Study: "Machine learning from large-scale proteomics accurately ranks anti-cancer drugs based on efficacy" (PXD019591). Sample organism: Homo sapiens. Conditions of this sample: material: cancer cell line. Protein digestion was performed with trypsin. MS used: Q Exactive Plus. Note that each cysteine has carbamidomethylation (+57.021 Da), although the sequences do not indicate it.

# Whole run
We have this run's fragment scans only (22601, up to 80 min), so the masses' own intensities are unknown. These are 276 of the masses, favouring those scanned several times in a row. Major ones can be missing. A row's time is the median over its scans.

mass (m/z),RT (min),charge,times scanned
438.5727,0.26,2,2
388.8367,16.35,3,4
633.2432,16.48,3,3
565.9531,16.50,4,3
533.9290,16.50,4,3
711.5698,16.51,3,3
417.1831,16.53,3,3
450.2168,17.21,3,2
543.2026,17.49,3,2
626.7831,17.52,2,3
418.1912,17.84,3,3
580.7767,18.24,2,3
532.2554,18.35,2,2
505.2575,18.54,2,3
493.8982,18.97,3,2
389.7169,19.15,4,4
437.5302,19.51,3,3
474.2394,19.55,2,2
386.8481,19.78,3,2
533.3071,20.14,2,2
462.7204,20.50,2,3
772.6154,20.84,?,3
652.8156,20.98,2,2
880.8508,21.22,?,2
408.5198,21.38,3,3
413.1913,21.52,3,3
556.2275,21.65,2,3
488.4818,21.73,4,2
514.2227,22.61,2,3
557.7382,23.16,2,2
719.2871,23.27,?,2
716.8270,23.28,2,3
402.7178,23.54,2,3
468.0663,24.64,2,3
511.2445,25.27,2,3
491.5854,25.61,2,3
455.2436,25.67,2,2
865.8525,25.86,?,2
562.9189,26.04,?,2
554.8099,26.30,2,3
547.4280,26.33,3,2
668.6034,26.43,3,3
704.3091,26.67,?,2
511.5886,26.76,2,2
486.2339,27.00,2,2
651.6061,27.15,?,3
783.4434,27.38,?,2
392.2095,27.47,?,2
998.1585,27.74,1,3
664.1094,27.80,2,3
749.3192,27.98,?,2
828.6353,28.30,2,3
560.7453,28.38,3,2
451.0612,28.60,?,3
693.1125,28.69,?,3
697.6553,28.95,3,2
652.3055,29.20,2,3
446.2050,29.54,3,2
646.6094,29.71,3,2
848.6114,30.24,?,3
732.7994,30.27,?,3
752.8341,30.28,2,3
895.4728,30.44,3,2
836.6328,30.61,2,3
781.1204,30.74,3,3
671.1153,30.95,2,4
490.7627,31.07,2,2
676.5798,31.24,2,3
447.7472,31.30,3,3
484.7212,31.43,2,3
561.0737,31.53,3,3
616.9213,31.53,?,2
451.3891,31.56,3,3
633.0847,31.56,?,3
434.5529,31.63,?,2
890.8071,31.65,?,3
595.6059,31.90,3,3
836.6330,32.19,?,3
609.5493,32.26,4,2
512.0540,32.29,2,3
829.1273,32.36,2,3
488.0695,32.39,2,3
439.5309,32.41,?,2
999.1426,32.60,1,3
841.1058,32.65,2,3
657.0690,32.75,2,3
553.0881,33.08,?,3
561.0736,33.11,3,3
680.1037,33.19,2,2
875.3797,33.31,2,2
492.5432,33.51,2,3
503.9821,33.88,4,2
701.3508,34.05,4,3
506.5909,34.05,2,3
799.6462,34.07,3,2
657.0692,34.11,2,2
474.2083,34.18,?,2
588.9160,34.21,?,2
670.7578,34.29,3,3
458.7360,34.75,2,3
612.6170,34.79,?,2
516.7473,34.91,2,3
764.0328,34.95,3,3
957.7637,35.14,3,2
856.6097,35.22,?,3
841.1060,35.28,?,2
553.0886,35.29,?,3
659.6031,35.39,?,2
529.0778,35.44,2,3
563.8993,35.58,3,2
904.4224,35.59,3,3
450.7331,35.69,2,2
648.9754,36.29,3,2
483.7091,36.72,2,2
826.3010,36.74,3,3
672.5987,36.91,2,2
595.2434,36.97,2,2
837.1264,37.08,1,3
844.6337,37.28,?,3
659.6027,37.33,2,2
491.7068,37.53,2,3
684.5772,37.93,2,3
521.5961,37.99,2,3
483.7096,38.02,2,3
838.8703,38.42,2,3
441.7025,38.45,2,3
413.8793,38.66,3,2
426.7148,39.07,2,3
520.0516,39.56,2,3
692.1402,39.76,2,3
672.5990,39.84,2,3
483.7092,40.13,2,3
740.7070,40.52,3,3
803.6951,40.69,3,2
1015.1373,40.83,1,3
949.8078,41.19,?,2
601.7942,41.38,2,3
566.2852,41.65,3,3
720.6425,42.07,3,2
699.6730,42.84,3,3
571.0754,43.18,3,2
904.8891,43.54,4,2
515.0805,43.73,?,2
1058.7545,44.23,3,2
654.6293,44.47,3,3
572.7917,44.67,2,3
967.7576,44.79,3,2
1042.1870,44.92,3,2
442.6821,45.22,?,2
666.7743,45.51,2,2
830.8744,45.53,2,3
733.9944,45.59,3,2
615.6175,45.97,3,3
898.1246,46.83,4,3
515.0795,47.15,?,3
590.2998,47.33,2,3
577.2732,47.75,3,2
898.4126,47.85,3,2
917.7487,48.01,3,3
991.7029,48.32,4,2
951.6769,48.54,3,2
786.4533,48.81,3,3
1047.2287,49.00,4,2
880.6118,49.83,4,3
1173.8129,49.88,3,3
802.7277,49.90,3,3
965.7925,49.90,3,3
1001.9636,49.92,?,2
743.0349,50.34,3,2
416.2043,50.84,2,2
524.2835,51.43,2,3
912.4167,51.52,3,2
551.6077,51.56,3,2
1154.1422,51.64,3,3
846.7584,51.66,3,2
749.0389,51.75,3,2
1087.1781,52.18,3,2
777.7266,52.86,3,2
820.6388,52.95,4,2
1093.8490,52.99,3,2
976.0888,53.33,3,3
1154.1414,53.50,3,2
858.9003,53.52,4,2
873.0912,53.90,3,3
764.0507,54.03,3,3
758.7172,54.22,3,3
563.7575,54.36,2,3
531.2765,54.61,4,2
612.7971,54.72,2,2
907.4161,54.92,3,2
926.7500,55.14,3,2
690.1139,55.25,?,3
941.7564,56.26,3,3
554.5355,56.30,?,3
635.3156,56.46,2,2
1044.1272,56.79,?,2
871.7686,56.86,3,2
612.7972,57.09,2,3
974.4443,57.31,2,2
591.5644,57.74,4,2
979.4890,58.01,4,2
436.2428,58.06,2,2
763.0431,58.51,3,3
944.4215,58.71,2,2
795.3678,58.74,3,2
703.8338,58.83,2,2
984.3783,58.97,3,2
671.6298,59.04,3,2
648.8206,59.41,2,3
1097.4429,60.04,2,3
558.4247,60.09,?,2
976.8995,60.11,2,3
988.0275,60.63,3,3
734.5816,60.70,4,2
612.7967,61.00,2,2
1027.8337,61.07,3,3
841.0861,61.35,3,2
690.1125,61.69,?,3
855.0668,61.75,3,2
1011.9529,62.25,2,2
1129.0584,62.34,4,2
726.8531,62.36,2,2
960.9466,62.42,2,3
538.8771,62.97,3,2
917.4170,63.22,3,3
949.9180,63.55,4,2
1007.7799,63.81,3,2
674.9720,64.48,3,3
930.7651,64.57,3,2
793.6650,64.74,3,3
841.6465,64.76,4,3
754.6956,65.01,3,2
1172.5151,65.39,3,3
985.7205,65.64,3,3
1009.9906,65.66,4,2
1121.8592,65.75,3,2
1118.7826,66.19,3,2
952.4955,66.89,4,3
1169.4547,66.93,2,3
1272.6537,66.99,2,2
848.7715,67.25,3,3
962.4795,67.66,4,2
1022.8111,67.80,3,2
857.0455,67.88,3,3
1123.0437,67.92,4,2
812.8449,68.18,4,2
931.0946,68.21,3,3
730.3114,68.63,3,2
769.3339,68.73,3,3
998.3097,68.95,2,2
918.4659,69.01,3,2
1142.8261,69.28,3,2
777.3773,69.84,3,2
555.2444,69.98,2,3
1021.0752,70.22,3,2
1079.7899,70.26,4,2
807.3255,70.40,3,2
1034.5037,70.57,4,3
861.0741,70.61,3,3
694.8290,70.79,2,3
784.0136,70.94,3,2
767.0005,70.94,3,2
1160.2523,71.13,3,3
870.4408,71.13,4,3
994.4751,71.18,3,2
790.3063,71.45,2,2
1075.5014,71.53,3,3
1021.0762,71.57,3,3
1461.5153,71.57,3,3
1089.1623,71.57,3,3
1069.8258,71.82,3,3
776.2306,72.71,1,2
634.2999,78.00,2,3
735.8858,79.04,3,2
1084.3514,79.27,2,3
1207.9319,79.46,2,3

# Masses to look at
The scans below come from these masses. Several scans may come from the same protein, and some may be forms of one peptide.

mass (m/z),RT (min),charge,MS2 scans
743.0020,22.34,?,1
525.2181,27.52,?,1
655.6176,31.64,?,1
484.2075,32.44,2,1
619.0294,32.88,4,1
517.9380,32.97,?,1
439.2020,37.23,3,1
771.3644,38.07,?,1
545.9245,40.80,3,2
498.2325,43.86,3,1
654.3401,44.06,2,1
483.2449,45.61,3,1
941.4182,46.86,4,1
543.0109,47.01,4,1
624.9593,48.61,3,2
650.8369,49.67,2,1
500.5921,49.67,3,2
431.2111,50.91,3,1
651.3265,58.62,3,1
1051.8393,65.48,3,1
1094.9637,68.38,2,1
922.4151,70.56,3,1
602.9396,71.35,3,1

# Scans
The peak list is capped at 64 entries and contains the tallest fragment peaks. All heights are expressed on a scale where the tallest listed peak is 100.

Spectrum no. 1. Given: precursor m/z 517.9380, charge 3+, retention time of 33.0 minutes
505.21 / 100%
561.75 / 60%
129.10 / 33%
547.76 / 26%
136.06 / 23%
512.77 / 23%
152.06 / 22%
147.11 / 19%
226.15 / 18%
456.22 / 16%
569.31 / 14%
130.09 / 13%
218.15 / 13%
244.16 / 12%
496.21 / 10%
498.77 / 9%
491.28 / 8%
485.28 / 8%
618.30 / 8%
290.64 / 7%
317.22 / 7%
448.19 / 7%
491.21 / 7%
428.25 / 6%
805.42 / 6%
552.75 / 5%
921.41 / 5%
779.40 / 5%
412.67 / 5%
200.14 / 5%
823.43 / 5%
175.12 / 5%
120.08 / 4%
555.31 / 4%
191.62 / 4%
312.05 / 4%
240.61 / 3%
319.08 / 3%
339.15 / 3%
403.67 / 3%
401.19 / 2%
Annotation: y1-H2O+ at 129.10, y1-NH3+ at 130.09, y1+ at 147.11, b3-H3PO4++ at 191.62, y2-H2O+ at 200.14, y2+ at 218.15, b3++ at 240.61, y3+ at 317.22, b6-H2O++ at 339.15, b7-H2O++ at 403.67, b7++ at 412.67, b8++ at 448.19, b9-H3PO4++ at 456.22, precursor-H3PO4+++ at 485.28, b9-H2O++ at 496.21, b9++ at 505.21, b10-H3PO4++ at 512.77, b10-H2O++ at 552.75, b10++ at 561.75, b11-H3PO4++ at 569.31, b11++ at 618.30
Suggested sequence: RRS(ph)GASEANLIVAK
Probability: 0.80
Could also be: RRSGAS(ph)EANLIVAK - 0.20
Localization is not certain.
From: Proliferation marker protein Ki-67 (MKI67, P46013)

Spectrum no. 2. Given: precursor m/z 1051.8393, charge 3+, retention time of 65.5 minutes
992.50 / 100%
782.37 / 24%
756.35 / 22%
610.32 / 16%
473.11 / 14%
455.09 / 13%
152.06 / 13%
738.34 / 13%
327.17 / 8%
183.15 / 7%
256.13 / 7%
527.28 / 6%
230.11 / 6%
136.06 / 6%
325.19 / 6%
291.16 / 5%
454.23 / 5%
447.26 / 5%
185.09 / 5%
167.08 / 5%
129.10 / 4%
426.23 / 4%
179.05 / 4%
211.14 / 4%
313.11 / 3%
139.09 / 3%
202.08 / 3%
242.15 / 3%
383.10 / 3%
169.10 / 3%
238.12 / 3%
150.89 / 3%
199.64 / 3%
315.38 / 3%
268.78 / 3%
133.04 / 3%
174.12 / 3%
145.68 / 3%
Annotation: y1-H2O+ at 129.10, int. PS-H2O at 167.08, int. PL-CO at 183.15, int. PS at 185.09, b2+ at 202.08, int. PL at 211.14, int. SAA at 230.11, int. PSA-H2O at 238.12, int. LQ at 242.15, int. PSA at 256.13, y3+ at 291.16, int. PLN at 325.19, int. PSAA at 327.17, b3+ at 383.10, int. TPLN at 426.23, y5+ at 447.26, int. PLNE at 454.23, int. PSAAVT at 527.28, y6+ at 610.32, b8-H3PO4+ at 756.35, y8+ at 782.37, y10+ at 992.50
Suggested sequence: SNT(ph)PTSSVPSAAVTPLNESLQPLGDYGVGSK
Probability: 0.60
Could also be: SNTPTSSVPSAAVT(ph)PLNESLQPLGDYGVGSK - 0.05; SNTPTSS(ph)VPSAAVTPLNESLQPLGDYGVGSK - 0.05
Localization is not certain.
From: C-Jun-amino-terminal kinase-interacting protein 3 (MAPK8IP3, Q9UPT6), if the peptide is right

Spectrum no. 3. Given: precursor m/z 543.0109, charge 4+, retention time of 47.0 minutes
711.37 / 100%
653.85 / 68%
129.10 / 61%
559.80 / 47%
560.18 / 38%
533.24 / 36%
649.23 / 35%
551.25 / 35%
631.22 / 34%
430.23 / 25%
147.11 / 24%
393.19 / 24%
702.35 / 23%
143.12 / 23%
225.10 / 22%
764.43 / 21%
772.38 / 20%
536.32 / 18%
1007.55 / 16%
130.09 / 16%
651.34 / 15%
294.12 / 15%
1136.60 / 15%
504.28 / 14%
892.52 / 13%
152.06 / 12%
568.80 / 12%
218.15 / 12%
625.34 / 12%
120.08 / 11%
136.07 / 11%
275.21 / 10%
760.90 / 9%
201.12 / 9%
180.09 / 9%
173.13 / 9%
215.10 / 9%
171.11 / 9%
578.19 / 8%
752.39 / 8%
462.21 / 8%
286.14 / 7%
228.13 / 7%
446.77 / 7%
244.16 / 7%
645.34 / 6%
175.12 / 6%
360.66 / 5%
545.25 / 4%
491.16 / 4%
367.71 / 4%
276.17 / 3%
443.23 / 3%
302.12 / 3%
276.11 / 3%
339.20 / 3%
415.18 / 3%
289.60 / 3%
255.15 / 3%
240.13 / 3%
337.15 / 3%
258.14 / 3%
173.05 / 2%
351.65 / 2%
Annotation: imm(F) at 120.08, y1-H2O+ at 129.10, y1-NH3+ at 130.09, int. AV-CO at 143.12, y1+ at 147.11, int. AV at 171.11, int. DG at 173.05, int. VD at 215.10, b2+ at 225.10, int. VSA-H2O at 240.13, int. VSA at 258.14, y2+ at 275.21, int. FK at 276.17, int. AVD at 286.14, b5++ at 289.60, b3-H3PO4+ at 294.12, b4-H3PO4+ at 393.19, int. DGLE at 415.18, y7++ at 446.77, b4+ at 491.16, y8++ at 504.28, y4+ at 536.32, b6-H3PO4+ at 551.25, y9-H2O++ at 559.80, b5-H2O+ at 560.18, y9++ at 568.80, b5+ at 578.19, y10++ at 625.34, b6-H2O+ at 631.22, y11-NH3++ at 645.34, b6+ at 649.23, y5+ at 651.34, y11++ at 653.85, y12-H2O++ at 702.35, y12++ at 711.37, y13-NH3++ at 752.39, y13++ at 760.90, y6+ at 764.43, y7+ at 892.52, y8+ at 1007.55, y9+ at 1136.60
Suggested sequence: SHS(ph)VSAVDGLEDKLDNFKK
Probability: 0.98
From: Treslin (TICRR, Q7Z2Z1)

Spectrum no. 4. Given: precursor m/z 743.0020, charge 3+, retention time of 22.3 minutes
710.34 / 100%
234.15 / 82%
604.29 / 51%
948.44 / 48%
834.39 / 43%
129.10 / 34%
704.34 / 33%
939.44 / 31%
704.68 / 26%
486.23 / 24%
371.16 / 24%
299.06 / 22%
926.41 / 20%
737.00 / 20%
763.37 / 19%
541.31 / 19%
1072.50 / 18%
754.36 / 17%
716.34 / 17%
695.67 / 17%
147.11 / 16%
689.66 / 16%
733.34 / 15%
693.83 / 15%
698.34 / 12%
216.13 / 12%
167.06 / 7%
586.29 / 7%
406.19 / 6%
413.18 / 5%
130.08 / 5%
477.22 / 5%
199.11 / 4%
Annotation: y1-H2O+ at 129.10, y1-NH3+ at 130.08, y1+ at 147.11, int. PT at 199.11, y2-H2O+ at 216.13, y2+ at 234.15, int. PTGD at 371.16, y4+ at 406.19, b7++ at 413.18, y9-H2O++ at 477.22, y9++ at 486.23, b5-H3PO4+ at 541.31, y6-H2O+ at 586.29, y6+ at 604.29, precursor-H3PO4+++ at 710.34, y7+ at 733.34, precursor-H2O+++ at 737.00, b14-H3PO4++ at 763.37, y8+ at 834.39, b18-H3PO4++ at 948.44, y10+ at 1072.50
Suggested sequence: LTRTS(ph)GETTQTHTEPTGDSK
Probability: 0.50
Could also be: LTRT(ph)SGETTQTHTEPTGDSK - 0.20; LT(ph)RTSGETTQTHTEPTGDSK - 0.20; LTRTSGET(ph)TQTHTEPTGDSK - 0.05
Localization is not certain.
From: Proliferation marker protein Ki-67 (MKI67, P46013)

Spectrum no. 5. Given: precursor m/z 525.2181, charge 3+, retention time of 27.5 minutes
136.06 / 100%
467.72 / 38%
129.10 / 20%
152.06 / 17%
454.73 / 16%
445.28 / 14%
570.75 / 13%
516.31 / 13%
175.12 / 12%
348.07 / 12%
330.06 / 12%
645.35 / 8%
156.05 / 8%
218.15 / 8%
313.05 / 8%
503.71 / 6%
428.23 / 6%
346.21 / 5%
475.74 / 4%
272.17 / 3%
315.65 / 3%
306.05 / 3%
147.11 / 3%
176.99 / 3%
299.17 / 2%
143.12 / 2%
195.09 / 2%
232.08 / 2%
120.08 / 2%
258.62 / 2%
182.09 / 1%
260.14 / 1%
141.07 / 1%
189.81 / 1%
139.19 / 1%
Annotation: y1-H2O+ at 129.10, y1+ at 147.11, y2+ at 218.15, b2+ at 260.14, y3+ at 346.21, y4+ at 445.28, y5+ at 516.31, y6+ at 645.35
Suggested sequence: KMEES(ph)DEEAVQAK
Probability: 0.90
From: Lysine-specific demethylase 2A (KDM2A, Q9Y2K7)

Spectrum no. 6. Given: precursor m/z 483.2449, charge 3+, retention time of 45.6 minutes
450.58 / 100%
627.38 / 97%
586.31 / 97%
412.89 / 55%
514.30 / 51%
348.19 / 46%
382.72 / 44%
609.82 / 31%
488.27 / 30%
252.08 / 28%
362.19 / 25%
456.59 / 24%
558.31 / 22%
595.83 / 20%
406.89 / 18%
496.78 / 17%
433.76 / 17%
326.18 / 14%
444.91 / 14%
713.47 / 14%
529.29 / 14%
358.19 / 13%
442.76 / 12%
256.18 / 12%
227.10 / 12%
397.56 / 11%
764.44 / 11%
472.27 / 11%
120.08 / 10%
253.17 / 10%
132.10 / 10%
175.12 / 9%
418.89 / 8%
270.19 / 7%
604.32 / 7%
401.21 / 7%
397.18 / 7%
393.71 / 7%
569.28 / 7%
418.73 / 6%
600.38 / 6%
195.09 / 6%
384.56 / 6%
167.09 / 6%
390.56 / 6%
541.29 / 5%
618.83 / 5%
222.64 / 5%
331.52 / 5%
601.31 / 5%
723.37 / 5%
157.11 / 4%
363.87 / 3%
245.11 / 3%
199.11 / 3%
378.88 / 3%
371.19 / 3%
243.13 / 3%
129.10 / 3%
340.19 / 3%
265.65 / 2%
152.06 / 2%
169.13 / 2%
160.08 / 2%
Annotation: b2-NH3++ at 120.08, y1+ at 132.10, int. GH-CO at 167.09, int. GH at 195.09, int. PE-CO at 199.11, int. PE at 227.10, y2-H2O+ at 243.13, b2+ at 256.18, int. LR at 270.19, y3-H2O+ at 340.19, y3+ at 358.19, b7-H3PO4++ at 362.19, y6++ at 382.72, b8-H3PO4++ at 418.73, precursor-H3PO4+++ at 450.58, b4-H3PO4+ at 472.27, b9-H3PO4++ at 496.78, y4+ at 514.30, b5-H3PO4+ at 529.29, b6-H3PO4+ at 586.31, b11-H3PO4++ at 609.82, y5+ at 627.38, b7-H3PO4+ at 723.37, y6+ at 764.44
Suggested sequence: RVS(ph)FGGHLRPEL
Probability: 0.99
From: Proliferation marker protein Ki-67 (MKI67, P46013)

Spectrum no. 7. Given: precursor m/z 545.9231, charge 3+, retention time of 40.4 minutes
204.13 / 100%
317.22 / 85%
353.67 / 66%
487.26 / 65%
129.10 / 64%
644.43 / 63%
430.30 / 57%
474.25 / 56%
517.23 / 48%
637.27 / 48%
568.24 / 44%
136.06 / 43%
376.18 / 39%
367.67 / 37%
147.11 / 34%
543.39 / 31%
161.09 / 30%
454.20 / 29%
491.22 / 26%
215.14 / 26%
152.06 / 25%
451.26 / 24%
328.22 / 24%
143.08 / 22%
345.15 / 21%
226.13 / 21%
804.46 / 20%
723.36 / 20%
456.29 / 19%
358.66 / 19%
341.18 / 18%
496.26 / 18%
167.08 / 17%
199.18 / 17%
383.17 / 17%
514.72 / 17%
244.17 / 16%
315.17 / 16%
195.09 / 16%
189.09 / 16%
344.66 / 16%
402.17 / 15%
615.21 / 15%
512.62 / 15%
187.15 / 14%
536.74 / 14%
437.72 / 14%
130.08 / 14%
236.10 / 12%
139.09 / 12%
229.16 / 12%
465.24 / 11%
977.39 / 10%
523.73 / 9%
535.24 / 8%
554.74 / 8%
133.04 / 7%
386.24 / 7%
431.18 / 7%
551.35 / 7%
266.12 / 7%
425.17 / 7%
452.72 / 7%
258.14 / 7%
Annotation: y1-H2O+ at 129.10, y1-NH3+ at 130.08, imm(C(cam)) at 133.04, y1+ at 147.11, a2+ at 161.09, int. TI-CO at 187.15, b2+ at 189.09, int. GH at 195.09, y2+ at 204.13, int. TI at 215.14, int. GHA at 266.12, y3+ at 317.22, int. TII at 328.22, b8-H3PO4++ at 367.67, b4+ at 383.17, y4+ at 430.30, y8++ at 451.26, b5+ at 454.20, y5+ at 543.39, b11-H3PO4++ at 554.74, b6+ at 568.24, b7-H3PO4+ at 637.27, y6+ at 644.43, y7+ at 804.46
Suggested sequence: STGHANS(ph)PCTIIIGK
Probability: 0.99
From: Proliferation marker protein Ki-67 (MKI67, P46013)

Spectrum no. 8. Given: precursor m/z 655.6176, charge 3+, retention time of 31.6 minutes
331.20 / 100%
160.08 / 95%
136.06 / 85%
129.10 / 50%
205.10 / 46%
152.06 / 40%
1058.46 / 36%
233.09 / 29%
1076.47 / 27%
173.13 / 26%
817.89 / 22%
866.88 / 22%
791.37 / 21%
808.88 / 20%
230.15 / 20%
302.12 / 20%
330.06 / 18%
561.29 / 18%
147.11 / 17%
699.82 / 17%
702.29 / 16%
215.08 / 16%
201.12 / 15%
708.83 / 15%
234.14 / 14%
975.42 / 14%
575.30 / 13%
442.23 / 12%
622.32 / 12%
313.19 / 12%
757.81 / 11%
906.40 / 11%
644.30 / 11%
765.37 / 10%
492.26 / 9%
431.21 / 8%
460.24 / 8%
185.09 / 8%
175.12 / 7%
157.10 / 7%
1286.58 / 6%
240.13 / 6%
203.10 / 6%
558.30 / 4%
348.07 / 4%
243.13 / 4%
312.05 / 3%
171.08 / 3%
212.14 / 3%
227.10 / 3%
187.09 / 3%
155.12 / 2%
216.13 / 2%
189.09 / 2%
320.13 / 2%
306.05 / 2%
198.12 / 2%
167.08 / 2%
Annotation: y1-H2O+ at 129.10, y1+ at 147.11, y3-H2O++ at 157.10, int. PS-H2O at 167.08, int. TS-H2O at 171.08, int. SL-CO at 173.13, int. PS at 185.09, int. TS at 189.09, int. SL at 201.12, a2+ at 205.10, int. TK-H2O at 212.14, b2-H2O+ at 215.08, y2-H2O+ at 216.13, int. EP at 227.10, int. TK at 230.15, b2+ at 233.09, y2+ at 234.14, int. LE at 243.13, b3-H2O+ at 302.12, y3-H2O+ at 313.19, b3+ at 320.13, y3+ at 331.20, int. TSLE at 431.21, y4-H2O+ at 442.23, y4+ at 460.24, y5+ at 561.29, y12++ at 702.29, y13-H2O++ at 757.81, y7+ at 791.37, y15-H3PO4++ at 817.89, y15++ at 866.88, y8+ at 906.40, y9-H3PO4+ at 975.42
Suggested sequence: MTSLETKTS(ph)DTETEPSK
Probability: 0.90
Could also be: MTSLETKT(ph)SDTETEPSK - 0.10
Localization is not certain.
From: Proliferation marker protein Ki-67 (MKI67, P46013)

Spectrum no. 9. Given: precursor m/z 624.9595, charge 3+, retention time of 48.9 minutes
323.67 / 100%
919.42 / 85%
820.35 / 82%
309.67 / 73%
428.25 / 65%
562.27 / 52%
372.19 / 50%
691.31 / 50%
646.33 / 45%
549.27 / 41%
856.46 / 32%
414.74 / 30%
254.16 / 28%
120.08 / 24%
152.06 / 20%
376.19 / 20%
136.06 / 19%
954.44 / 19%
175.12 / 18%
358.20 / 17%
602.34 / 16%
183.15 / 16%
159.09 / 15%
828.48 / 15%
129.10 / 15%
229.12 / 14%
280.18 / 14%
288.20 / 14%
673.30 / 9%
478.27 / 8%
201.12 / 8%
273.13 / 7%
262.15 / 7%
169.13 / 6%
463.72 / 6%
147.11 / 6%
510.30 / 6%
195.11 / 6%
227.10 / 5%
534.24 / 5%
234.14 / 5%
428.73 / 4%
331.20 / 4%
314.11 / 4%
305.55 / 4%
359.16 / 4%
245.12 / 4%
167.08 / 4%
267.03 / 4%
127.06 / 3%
Annotation: imm(W) at 159.09, y1+ at 175.12, int. PP at 195.11, int. VE-CO at 201.12, int. PE at 227.10, int. VE at 229.12, y2-NH3+ at 245.12, b2+ at 254.16, y2+ at 262.15, y4-NH3++ at 273.13, b6-H3PO4++ at 323.67, y3-NH3+ at 359.16, b7-H3PO4++ at 372.19, y3+ at 376.19, b8-H3PO4++ at 428.73, b9-H3PO4++ at 478.27, b5-H3PO4+ at 549.27, y4+ at 562.27, b6-H3PO4+ at 646.33, y5-H2O+ at 673.30, y5+ at 691.31, y6+ at 820.35, b8-H3PO4+ at 856.46, y7+ at 919.42, b8+ at 954.44
Suggested sequence: RPPES(ph)PPIVEEWNSR
Probability: 0.99
From: RNA guanine-N7 methyltransferase activating subunit (RAMAC, Q9BTL3) (or a close relative)

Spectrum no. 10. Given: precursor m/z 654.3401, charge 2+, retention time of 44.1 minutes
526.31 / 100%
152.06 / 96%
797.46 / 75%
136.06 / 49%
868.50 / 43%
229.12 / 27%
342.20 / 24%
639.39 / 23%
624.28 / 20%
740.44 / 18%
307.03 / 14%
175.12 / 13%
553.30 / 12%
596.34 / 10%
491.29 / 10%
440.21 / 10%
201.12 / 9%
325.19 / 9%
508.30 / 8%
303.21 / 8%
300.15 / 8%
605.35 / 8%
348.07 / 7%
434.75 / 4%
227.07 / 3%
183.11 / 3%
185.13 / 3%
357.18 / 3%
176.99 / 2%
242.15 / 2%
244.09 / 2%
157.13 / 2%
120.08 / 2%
Annotation: int. LA-CO at 157.13, y1+ at 175.12, int. LA at 185.13, a2+ at 201.12, b2+ at 229.12, int. DLA at 300.15, y2+ at 303.21, b3+ at 342.20, int. DLAG at 357.18, y9-H3PO4++ at 434.75, y10-H3PO4++ at 491.29, y5-H3PO4+ at 526.31, b6-H2O+ at 553.30, precursor-H3PO4++ at 605.35, y5+ at 624.28, y6-H3PO4+ at 639.39, y7-H3PO4+ at 740.44, y8-H3PO4+ at 797.46, y9-H3PO4+ at 868.50
Suggested sequence: LDLAGTLPGS(ph)KR
Probability: 0.99
From: Proliferation marker protein Ki-67 (MKI67, P46013)

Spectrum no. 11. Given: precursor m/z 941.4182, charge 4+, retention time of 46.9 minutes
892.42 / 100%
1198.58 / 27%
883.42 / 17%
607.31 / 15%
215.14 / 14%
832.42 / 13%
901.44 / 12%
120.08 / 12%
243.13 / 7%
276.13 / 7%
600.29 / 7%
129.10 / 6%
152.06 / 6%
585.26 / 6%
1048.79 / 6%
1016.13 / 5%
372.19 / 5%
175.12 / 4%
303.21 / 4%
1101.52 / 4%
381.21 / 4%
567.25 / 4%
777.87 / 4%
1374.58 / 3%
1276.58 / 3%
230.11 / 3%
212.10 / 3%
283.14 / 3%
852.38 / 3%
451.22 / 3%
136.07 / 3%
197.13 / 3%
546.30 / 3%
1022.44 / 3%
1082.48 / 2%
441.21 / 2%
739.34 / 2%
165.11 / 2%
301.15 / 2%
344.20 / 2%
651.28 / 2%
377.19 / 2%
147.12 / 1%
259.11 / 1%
Annotation: imm(F) at 120.08, y1-H2O+ at 129.10, y1+ at 147.12, int. QT-H2O at 212.10, a2+ at 215.14, int. QT at 230.11, b2+ at 243.13, int. FQ at 276.13, b3-H2O+ at 372.19, int. FQT at 377.19, y3+ at 381.21, y8-H3PO4++ at 451.22, y5+ at 607.31, int. PGHTEE at 651.28, y7+ at 832.42, b15++ at 852.38, b8-H2O+ at 892.42, y8-H3PO4+ at 901.44, y27+++ at 1048.79, y28+++ at 1082.48, y21-H3PO4++ at 1198.58, y11-H3PO4+ at 1276.58, y11+ at 1374.58
Suggested sequence: ELFQTPGHTEESMTDDKITEVSCKS(ph)PQPESFK
Probability: 0.90
From: Proliferation marker protein Ki-67 (MKI67, P46013)

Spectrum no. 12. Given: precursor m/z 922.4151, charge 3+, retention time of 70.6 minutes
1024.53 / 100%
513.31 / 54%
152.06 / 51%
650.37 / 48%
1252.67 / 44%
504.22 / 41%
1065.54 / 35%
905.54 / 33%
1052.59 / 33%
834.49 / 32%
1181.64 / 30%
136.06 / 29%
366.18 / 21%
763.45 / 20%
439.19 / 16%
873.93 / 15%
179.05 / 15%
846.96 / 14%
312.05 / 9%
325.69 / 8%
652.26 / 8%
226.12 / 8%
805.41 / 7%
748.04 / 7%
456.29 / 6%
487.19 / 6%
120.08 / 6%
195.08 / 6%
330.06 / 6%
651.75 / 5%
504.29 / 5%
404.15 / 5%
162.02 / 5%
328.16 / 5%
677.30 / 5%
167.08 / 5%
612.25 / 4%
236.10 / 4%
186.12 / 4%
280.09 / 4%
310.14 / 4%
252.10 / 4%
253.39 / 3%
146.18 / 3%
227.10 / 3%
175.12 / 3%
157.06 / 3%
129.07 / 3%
Annotation: imm(F) at 120.08, int. GA at 129.07, b2-H3PO4+ at 157.06, y1+ at 175.12, int. GPA at 226.12, y6++ at 325.69, int. GAQA at 328.16, b5-H3PO4+ at 439.19, y4+ at 456.29, y5+ at 513.31, y6+ at 650.37, y7+ at 763.45, y8+ at 834.49, y17++ at 846.96, y9+ at 905.54, y20++ at 1024.53, y10+ at 1052.59, y11+ at 1181.64, y12+ at 1252.67
Suggested sequence: SS(ph)PGQT(ph)PEEGAQALAEFAALHGPALR
Probability: 0.75
Could also be: S(ph)SPGQT(ph)PEEGAQALAEFAALHGPALR - 0.20
Localization is not certain.
From: Tubulin--tyrosine ligase-like protein 12 (TTLL12, Q14166)

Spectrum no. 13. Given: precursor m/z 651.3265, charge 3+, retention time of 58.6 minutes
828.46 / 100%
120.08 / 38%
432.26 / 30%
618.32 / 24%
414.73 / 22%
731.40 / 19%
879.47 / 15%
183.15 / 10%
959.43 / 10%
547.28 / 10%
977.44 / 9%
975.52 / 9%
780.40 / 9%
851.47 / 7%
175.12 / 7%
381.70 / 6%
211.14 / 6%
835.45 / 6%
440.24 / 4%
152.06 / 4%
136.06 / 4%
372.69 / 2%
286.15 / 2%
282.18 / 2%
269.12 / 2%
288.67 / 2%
Annotation: imm(F) at 120.08, y1+ at 175.12, int. PL-CO at 183.15, int. PL at 211.14, b2-NH3+ at 269.12, int. PLA at 282.18, b2+ at 286.15, y8++ at 414.73, y4+ at 432.26, b8-H3PO4++ at 440.24, y5+ at 547.28, y6+ at 618.32, y7+ at 731.40, b7-H3PO4+ at 780.40, y8+ at 828.46, b8-H3PO4+ at 879.47, b8-H2O+ at 959.43, y9+ at 975.52, b8+ at 977.44
Suggested sequence: ERPTS(ph)LNVFPLADGTVR
Probability: 0.60
Could also be: ERPT(ph)SLNVFPLADGTVR - 0.35
Localization is not certain.
From: C-Jun-amino-terminal kinase-interacting protein 3 (MAPK8IP3, Q9UPT6)

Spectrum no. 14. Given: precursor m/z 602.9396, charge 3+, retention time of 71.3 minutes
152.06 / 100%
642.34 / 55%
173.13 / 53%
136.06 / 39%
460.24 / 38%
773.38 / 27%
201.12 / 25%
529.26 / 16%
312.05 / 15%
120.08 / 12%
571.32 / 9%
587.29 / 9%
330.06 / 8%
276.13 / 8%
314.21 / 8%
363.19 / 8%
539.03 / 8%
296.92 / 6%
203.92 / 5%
Annotation: imm(F) at 120.08, a2+ at 173.13, b2+ at 201.12, int. FGA at 276.13, b3+ at 314.21, y3+ at 363.19, y4+ at 460.24, y5-H3PO4+ at 529.26, b6-H2O+ at 571.32, y6-H3PO4+ at 642.34, y7-H3PO4+ at 773.38
Suggested sequence: SLLFGAMSEMIS(ph)PSEK
Probability: 0.90
From: Treslin (TICRR, Q7Z2Z1)

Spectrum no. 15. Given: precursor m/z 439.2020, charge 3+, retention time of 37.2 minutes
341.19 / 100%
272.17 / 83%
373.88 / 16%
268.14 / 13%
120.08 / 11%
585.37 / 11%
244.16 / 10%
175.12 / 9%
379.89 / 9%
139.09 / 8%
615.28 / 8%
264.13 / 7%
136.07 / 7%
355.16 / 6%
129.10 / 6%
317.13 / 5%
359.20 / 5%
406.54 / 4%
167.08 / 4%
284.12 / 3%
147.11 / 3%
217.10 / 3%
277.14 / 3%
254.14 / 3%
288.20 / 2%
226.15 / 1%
Annotation: no assignments
Suggested sequence: no reliable match

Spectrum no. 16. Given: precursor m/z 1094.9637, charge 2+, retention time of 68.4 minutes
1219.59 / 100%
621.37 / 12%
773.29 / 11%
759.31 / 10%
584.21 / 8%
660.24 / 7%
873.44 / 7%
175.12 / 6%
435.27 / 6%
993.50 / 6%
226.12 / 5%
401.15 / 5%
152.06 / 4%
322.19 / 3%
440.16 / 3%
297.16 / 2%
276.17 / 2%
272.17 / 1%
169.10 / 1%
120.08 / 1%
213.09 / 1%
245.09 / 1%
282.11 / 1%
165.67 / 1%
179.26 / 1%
Annotation: imm(F) at 120.08, y1+ at 175.12, b2+ at 245.09, y2+ at 322.19, b4-H3PO4+ at 401.15, y3+ at 435.27, y5+ at 621.37, b10-H3PO4+ at 773.29, y8+ at 993.50, y10+ at 1219.59
Suggested sequence: (ac)-AMSS(ph)GGSGGGVPEQEDSVLFR
Probability: 0.40
Could also be: (ac)-AMS(ph)SGGSGGGVPEQEDSVLFR - 0.25; (ac)-AMSSGGS(ph)GGGVPEQEDSVLFR - 0.25
Localization is not certain.
From: Survival motor neuron protein (SMN1, Q16637)

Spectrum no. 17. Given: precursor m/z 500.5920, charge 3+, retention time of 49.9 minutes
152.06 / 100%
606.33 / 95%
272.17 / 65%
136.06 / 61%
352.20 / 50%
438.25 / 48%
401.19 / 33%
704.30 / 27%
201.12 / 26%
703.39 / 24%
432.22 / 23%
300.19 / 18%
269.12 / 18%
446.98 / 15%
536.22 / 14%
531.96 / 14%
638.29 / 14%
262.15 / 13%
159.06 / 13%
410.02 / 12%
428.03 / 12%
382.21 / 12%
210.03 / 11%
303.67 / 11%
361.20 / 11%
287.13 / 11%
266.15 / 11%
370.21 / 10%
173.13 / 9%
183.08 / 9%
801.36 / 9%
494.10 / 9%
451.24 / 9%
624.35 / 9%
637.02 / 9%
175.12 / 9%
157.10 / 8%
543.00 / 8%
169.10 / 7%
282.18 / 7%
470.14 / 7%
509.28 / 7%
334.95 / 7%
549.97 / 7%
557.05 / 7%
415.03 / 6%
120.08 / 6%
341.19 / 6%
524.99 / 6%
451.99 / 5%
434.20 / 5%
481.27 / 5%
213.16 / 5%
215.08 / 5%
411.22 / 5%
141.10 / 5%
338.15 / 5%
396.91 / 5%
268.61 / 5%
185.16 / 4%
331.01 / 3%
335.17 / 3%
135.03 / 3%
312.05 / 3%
Annotation: int. PA-CO at 141.10, int. PA at 169.10, int. SL-CO at 173.13, y1+ at 175.12, b2-NH3+ at 183.08, int. LV-CO at 185.16, int. SL at 201.12, int. LV at 213.16, int. PPA at 266.15, y4++ at 268.61, b3-H2O+ at 269.12, y2+ at 272.17, int. SLV-H2O at 282.18, b3+ at 287.13, int. SLV at 300.19, y6-H3PO4++ at 303.67, y3-H3PO4+ at 341.19, y7-H3PO4++ at 352.20, b4-H2O+ at 382.21, y7++ at 401.19, y4-H3PO4+ at 438.25, b5-H2O+ at 481.27, y5-H3PO4+ at 509.28, y4+ at 536.22, y6-H3PO4+ at 606.33, y7-H3PO4+ at 703.39, y7+ at 801.36
Suggested sequence: AQSLVISPPAPS(ph)PR
Probability: 0.99
From: Proliferation marker protein Ki-67 (MKI67, P46013)

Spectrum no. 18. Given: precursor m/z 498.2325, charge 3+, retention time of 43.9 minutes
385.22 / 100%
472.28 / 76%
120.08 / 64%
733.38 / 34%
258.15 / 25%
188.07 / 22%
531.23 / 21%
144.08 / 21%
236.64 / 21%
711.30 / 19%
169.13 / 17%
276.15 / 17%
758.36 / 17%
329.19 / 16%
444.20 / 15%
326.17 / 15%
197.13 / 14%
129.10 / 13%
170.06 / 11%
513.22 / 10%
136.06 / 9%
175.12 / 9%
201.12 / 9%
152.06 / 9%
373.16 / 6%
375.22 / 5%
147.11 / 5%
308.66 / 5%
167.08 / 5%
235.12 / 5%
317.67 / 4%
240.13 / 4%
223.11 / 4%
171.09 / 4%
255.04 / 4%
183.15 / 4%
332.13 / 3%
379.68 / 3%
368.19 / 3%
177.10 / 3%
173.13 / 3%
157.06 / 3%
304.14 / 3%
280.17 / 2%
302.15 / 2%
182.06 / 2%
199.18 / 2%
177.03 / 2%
Annotation: imm(F) at 120.08, y1-H2O+ at 129.10, y1+ at 147.11, b2-H3PO4+ at 157.06, y4++ at 236.64, b2+ at 255.04, y2-H2O+ at 258.15, y2+ at 276.15, int. GFP at 302.15, int. PVE at 326.17, y3+ at 375.22, y4+ at 472.28, y7+ at 733.38
Suggested sequence: SS(ph)PHASLGGFPVEK
Probability: 0.55
Could also be: SSPHAS(ph)LGGFPVEK - 0.20; S(ph)SPHASLGGFPVEK - 0.10
Localization is not certain.
From: Homeobox protein Hox-D13 (HOXD13, P35453)

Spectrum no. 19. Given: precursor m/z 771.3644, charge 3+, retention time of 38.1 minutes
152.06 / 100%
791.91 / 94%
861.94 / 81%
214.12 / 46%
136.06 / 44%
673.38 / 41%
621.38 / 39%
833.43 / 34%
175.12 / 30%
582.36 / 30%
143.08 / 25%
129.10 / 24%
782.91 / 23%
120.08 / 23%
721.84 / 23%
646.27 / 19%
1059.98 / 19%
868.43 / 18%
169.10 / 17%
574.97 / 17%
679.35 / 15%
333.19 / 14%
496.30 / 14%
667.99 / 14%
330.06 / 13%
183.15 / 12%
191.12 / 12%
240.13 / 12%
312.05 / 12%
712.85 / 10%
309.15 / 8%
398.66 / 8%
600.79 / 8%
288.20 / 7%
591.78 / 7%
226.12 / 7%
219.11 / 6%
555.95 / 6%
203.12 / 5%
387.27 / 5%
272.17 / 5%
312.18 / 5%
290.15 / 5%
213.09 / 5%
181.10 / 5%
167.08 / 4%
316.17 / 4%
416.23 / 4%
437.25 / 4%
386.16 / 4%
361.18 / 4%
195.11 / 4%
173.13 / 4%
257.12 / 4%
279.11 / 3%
Annotation: imm(F) at 120.08, b2+ at 143.08, y1+ at 175.12, int. AF-CO at 191.12, b3+ at 214.12, int. AF at 219.11, int. PQ at 226.12, int. QQ at 257.12, int. FM at 279.11, y2+ at 288.20, int. AAF at 290.15, a4+ at 333.19, b4+ at 361.18, y3+ at 387.27, y5+ at 621.38, y11++ at 679.35, y13-H2O++ at 782.91, y13++ at 791.91, y14-H3PO4++ at 833.43, y15-H3PO4++ at 861.94
Suggested sequence: AAAFMGT(ph)PQNQTHQQPHVLR
Probability: 0.98
From: Treslin (TICRR, Q7Z2Z1)

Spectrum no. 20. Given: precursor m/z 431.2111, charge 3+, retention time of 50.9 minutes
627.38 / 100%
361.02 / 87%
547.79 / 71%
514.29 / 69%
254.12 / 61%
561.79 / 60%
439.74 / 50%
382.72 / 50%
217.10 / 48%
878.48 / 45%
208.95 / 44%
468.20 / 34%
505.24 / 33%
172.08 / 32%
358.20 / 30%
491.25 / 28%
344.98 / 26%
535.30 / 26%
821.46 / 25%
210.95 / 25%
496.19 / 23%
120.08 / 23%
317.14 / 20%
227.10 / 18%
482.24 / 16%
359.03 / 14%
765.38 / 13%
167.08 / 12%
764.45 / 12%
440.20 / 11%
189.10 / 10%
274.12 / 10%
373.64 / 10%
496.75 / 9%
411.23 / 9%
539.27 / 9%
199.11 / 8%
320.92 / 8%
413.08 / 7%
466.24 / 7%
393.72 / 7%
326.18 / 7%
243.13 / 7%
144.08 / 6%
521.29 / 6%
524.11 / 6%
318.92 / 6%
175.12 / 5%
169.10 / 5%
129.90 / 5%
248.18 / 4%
Relative to scan 6, the neutral mass is about 156.10 Da lighter. Recurring here: scan 6's y3+, y4+, y5+, y6+ and y6++.
Annotation: imm(F) at 120.08, b2-H3PO4+ at 169.10, y2-H2O+ at 243.13, y3+ at 358.20, y6++ at 382.72, y7++ at 411.23, y8++ at 439.74, y4+ at 514.29, y10-H3PO4++ at 547.79, y5+ at 627.38, y6+ at 764.45, y7+ at 821.46, y8+ at 878.48
Suggested sequence: VS(ph)FGGHLRPEL
Probability: 0.99
From: Proliferation marker protein Ki-67 (MKI67, P46013)

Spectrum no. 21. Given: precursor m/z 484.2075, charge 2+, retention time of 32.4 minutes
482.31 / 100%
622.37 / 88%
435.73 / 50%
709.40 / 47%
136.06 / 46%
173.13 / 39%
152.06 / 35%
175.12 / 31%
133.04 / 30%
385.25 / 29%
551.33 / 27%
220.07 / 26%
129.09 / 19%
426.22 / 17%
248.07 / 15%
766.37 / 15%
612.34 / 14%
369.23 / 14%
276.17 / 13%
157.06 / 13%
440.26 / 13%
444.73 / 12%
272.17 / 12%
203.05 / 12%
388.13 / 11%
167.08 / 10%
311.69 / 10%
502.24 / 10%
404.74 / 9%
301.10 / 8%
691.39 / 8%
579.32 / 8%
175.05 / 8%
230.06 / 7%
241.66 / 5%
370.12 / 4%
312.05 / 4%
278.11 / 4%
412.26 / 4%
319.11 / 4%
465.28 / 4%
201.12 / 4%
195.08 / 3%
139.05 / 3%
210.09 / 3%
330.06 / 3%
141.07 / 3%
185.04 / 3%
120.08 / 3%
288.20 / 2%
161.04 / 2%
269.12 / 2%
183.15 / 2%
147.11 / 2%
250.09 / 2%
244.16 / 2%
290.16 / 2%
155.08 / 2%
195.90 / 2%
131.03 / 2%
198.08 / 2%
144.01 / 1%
Annotation: a1+ at 133.04, y1+ at 175.12, a2+ at 220.07, b2-H2O+ at 230.06, y4++ at 241.66, b2+ at 248.07, y5-H3PO4++ at 276.17, y2+ at 288.20, b3-H2O+ at 301.10, y6-H3PO4++ at 311.69, b3+ at 319.11, y3+ at 385.25, b4-H3PO4+ at 388.13, y4-NH3+ at 465.28, y4+ at 482.31, y5-H3PO4+ at 551.33, y6-H3PO4+ at 622.37, y7-H3PO4+ at 709.40
Suggested sequence: CSAS(ph)PPLR
Probability: 0.99
From: Proliferation marker protein Ki-67 (MKI67, P46013)

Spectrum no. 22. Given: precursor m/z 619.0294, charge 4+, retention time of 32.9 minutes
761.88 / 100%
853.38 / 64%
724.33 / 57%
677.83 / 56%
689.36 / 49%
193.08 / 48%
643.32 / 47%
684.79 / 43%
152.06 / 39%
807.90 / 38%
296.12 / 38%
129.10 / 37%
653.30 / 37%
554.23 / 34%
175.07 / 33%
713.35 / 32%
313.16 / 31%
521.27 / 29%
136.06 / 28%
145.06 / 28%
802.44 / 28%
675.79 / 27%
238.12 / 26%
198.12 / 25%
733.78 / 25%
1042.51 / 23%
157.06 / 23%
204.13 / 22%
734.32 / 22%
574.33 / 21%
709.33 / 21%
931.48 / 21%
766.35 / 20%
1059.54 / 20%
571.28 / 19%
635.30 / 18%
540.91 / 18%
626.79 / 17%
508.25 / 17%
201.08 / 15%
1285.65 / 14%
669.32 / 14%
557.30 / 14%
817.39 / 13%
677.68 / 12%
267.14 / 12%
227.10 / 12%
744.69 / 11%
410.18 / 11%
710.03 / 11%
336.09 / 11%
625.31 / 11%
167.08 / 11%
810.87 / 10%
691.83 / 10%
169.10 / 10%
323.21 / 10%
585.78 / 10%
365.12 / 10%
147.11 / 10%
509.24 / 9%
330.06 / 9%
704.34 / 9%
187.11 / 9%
Annotation: y1-H2O+ at 129.10, b2+ at 145.06, y1+ at 147.11, int. PA at 169.10, y2-NH3+ at 187.11, int. AE at 201.08, y2+ at 204.13, int. EP at 227.10, int. PAS(ph) at 336.09, y9-H2O++ at 521.27, y14+++ at 540.91, b7+ at 554.23, y5-NH3+ at 557.30, y5+ at 574.33, y10-H2O++ at 585.78, y11++ at 643.32, b8+ at 653.30, y12-H3PO4++ at 677.83, y6+ at 689.36, y13-H3PO4++ at 713.35, b9+ at 724.33, y14-H3PO4++ at 761.88, y7+ at 802.44, y14++ at 810.87, b10+ at 853.38, y8+ at 931.48, y9-NH3+ at 1042.51, y9+ at 1059.54, y11+ at 1285.65
Suggested sequence: SGGSGHAVAEPAS(ph)PEQELDQNKGK
Probability: 0.99
From: Proliferation marker protein Ki-67 (MKI67, P46013)

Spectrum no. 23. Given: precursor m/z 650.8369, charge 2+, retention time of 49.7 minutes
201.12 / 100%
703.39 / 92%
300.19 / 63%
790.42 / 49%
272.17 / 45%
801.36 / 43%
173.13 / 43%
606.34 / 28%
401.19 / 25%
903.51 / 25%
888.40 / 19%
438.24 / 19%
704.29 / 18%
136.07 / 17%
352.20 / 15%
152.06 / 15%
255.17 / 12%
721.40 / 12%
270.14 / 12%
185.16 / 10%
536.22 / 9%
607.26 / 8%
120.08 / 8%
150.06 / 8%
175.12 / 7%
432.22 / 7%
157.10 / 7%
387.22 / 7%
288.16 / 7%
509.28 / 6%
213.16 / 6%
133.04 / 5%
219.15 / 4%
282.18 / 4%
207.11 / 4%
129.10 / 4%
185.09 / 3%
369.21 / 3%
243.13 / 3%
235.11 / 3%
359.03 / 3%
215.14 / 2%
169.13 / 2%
Compared with scan 17, the neutral mass is about 199.09 Da lighter. Recurring here: scan 17's y1+, y2+, y4+, y7+ and y7++.
Annotation: int. SP-CO at 157.10, a2+ at 173.13, y1+ at 175.12, int. SP at 185.09, int. LV-CO at 185.16, b2+ at 201.12, int. LV at 213.16, y2+ at 272.17, b3-H2O+ at 282.18, b3+ at 300.19, y7-H3PO4++ at 352.20, y7++ at 401.19, y4-H3PO4+ at 438.24, y5-H3PO4+ at 509.28, y4+ at 536.22, y6-H3PO4+ at 606.34, y5+ at 607.26, y7-H3PO4+ at 703.39, y8-H3PO4+ at 790.42, y7+ at 801.36, y8+ at 888.40, y9-H3PO4+ at 903.51
Suggested sequence: SLVISPPAPS(ph)PR
Probability: 0.99
From: Proliferation marker protein Ki-67 (MKI67, P46013)

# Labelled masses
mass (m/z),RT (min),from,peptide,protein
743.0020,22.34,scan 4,LTRTS(ph)GETTQTHTEPTGDSK (site uncertain),MKI67
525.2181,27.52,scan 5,KMEES(ph)DEEAVQAK,KDM2A
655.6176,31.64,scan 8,MTSLETKTS(ph)DTETEPSK (site uncertain),MKI67
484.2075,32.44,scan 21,CSAS(ph)PPLR,MKI67
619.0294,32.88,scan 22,SGGSGHAVAEPAS(ph)PEQELDQNKGK,MKI67
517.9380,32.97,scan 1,RRS(ph)GASEANLIVAK (site uncertain),MKI67
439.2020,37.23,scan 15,no label,-
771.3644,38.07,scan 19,AAAFMGT(ph)PQNQTHQQPHVLR,TICRR
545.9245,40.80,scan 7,STGHANS(ph)PCTIIIGK,MKI67
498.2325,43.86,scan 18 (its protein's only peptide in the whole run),SS(ph)PHASLGGFPVEK (site uncertain),HOXD13 (rests on one peptide)
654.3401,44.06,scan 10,LDLAGTLPGS(ph)KR,MKI67
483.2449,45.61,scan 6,RVS(ph)FGGHLRPEL,MKI67
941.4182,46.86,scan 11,ELFQTPGHTEESMTDDKITEVSCKS(ph)PQPESFK,MKI67
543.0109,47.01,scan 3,SHS(ph)VSAVDGLEDKLDNFKK,TICRR
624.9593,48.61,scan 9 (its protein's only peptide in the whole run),RPPES(ph)PPIVEEWNSR,RAMAC (or a close relative) (rests on one peptide)
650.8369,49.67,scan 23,SLVISPPAPS(ph)PR,MKI67
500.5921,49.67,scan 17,AQSLVISPPAPS(ph)PR,MKI67
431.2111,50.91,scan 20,VS(ph)FGGHLRPEL,MKI67
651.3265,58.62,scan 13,ERPTS(ph)LNVFPLADGTVR (site uncertain),MAPK8IP3
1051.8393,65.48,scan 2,SNT(ph)PTSSVPSAAVTPLNESLQPLGDYGVGSK (uncertain),"MAPK8IP3, if the peptide is right"
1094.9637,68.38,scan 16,(ac)-AMSS(ph)GGSGGGVPEQEDSVLFR (site uncertain),SMN1
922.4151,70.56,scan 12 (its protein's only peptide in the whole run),SS(ph)PGQT(ph)PEEGAQALAEFAALHGPALR (site uncertain),TTLL12 (rests on one peptide)
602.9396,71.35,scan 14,SLLFGAMSEMIS(ph)PSEK,TICRR

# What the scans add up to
- Scans 1, 4, 6, 7, 8, 10, 11, 17, 20, 21, 22 and 23: 12 peptides of Proliferation marker protein Ki-67 (MKI67, P46013). These scans cover residues 296-319, 505-516, 573-586, 646-659, 707-721, 824-831, 851-867, 1198-1209, 2442-2473 and 2501-2520 of its 3256 residues.
- Scans 3, 14 and 19: 3 peptides of Treslin (TICRR, Q7Z2Z1). These scans cover residues 936-954, 1067-1082 and 1254-1273 of its 1910 residues.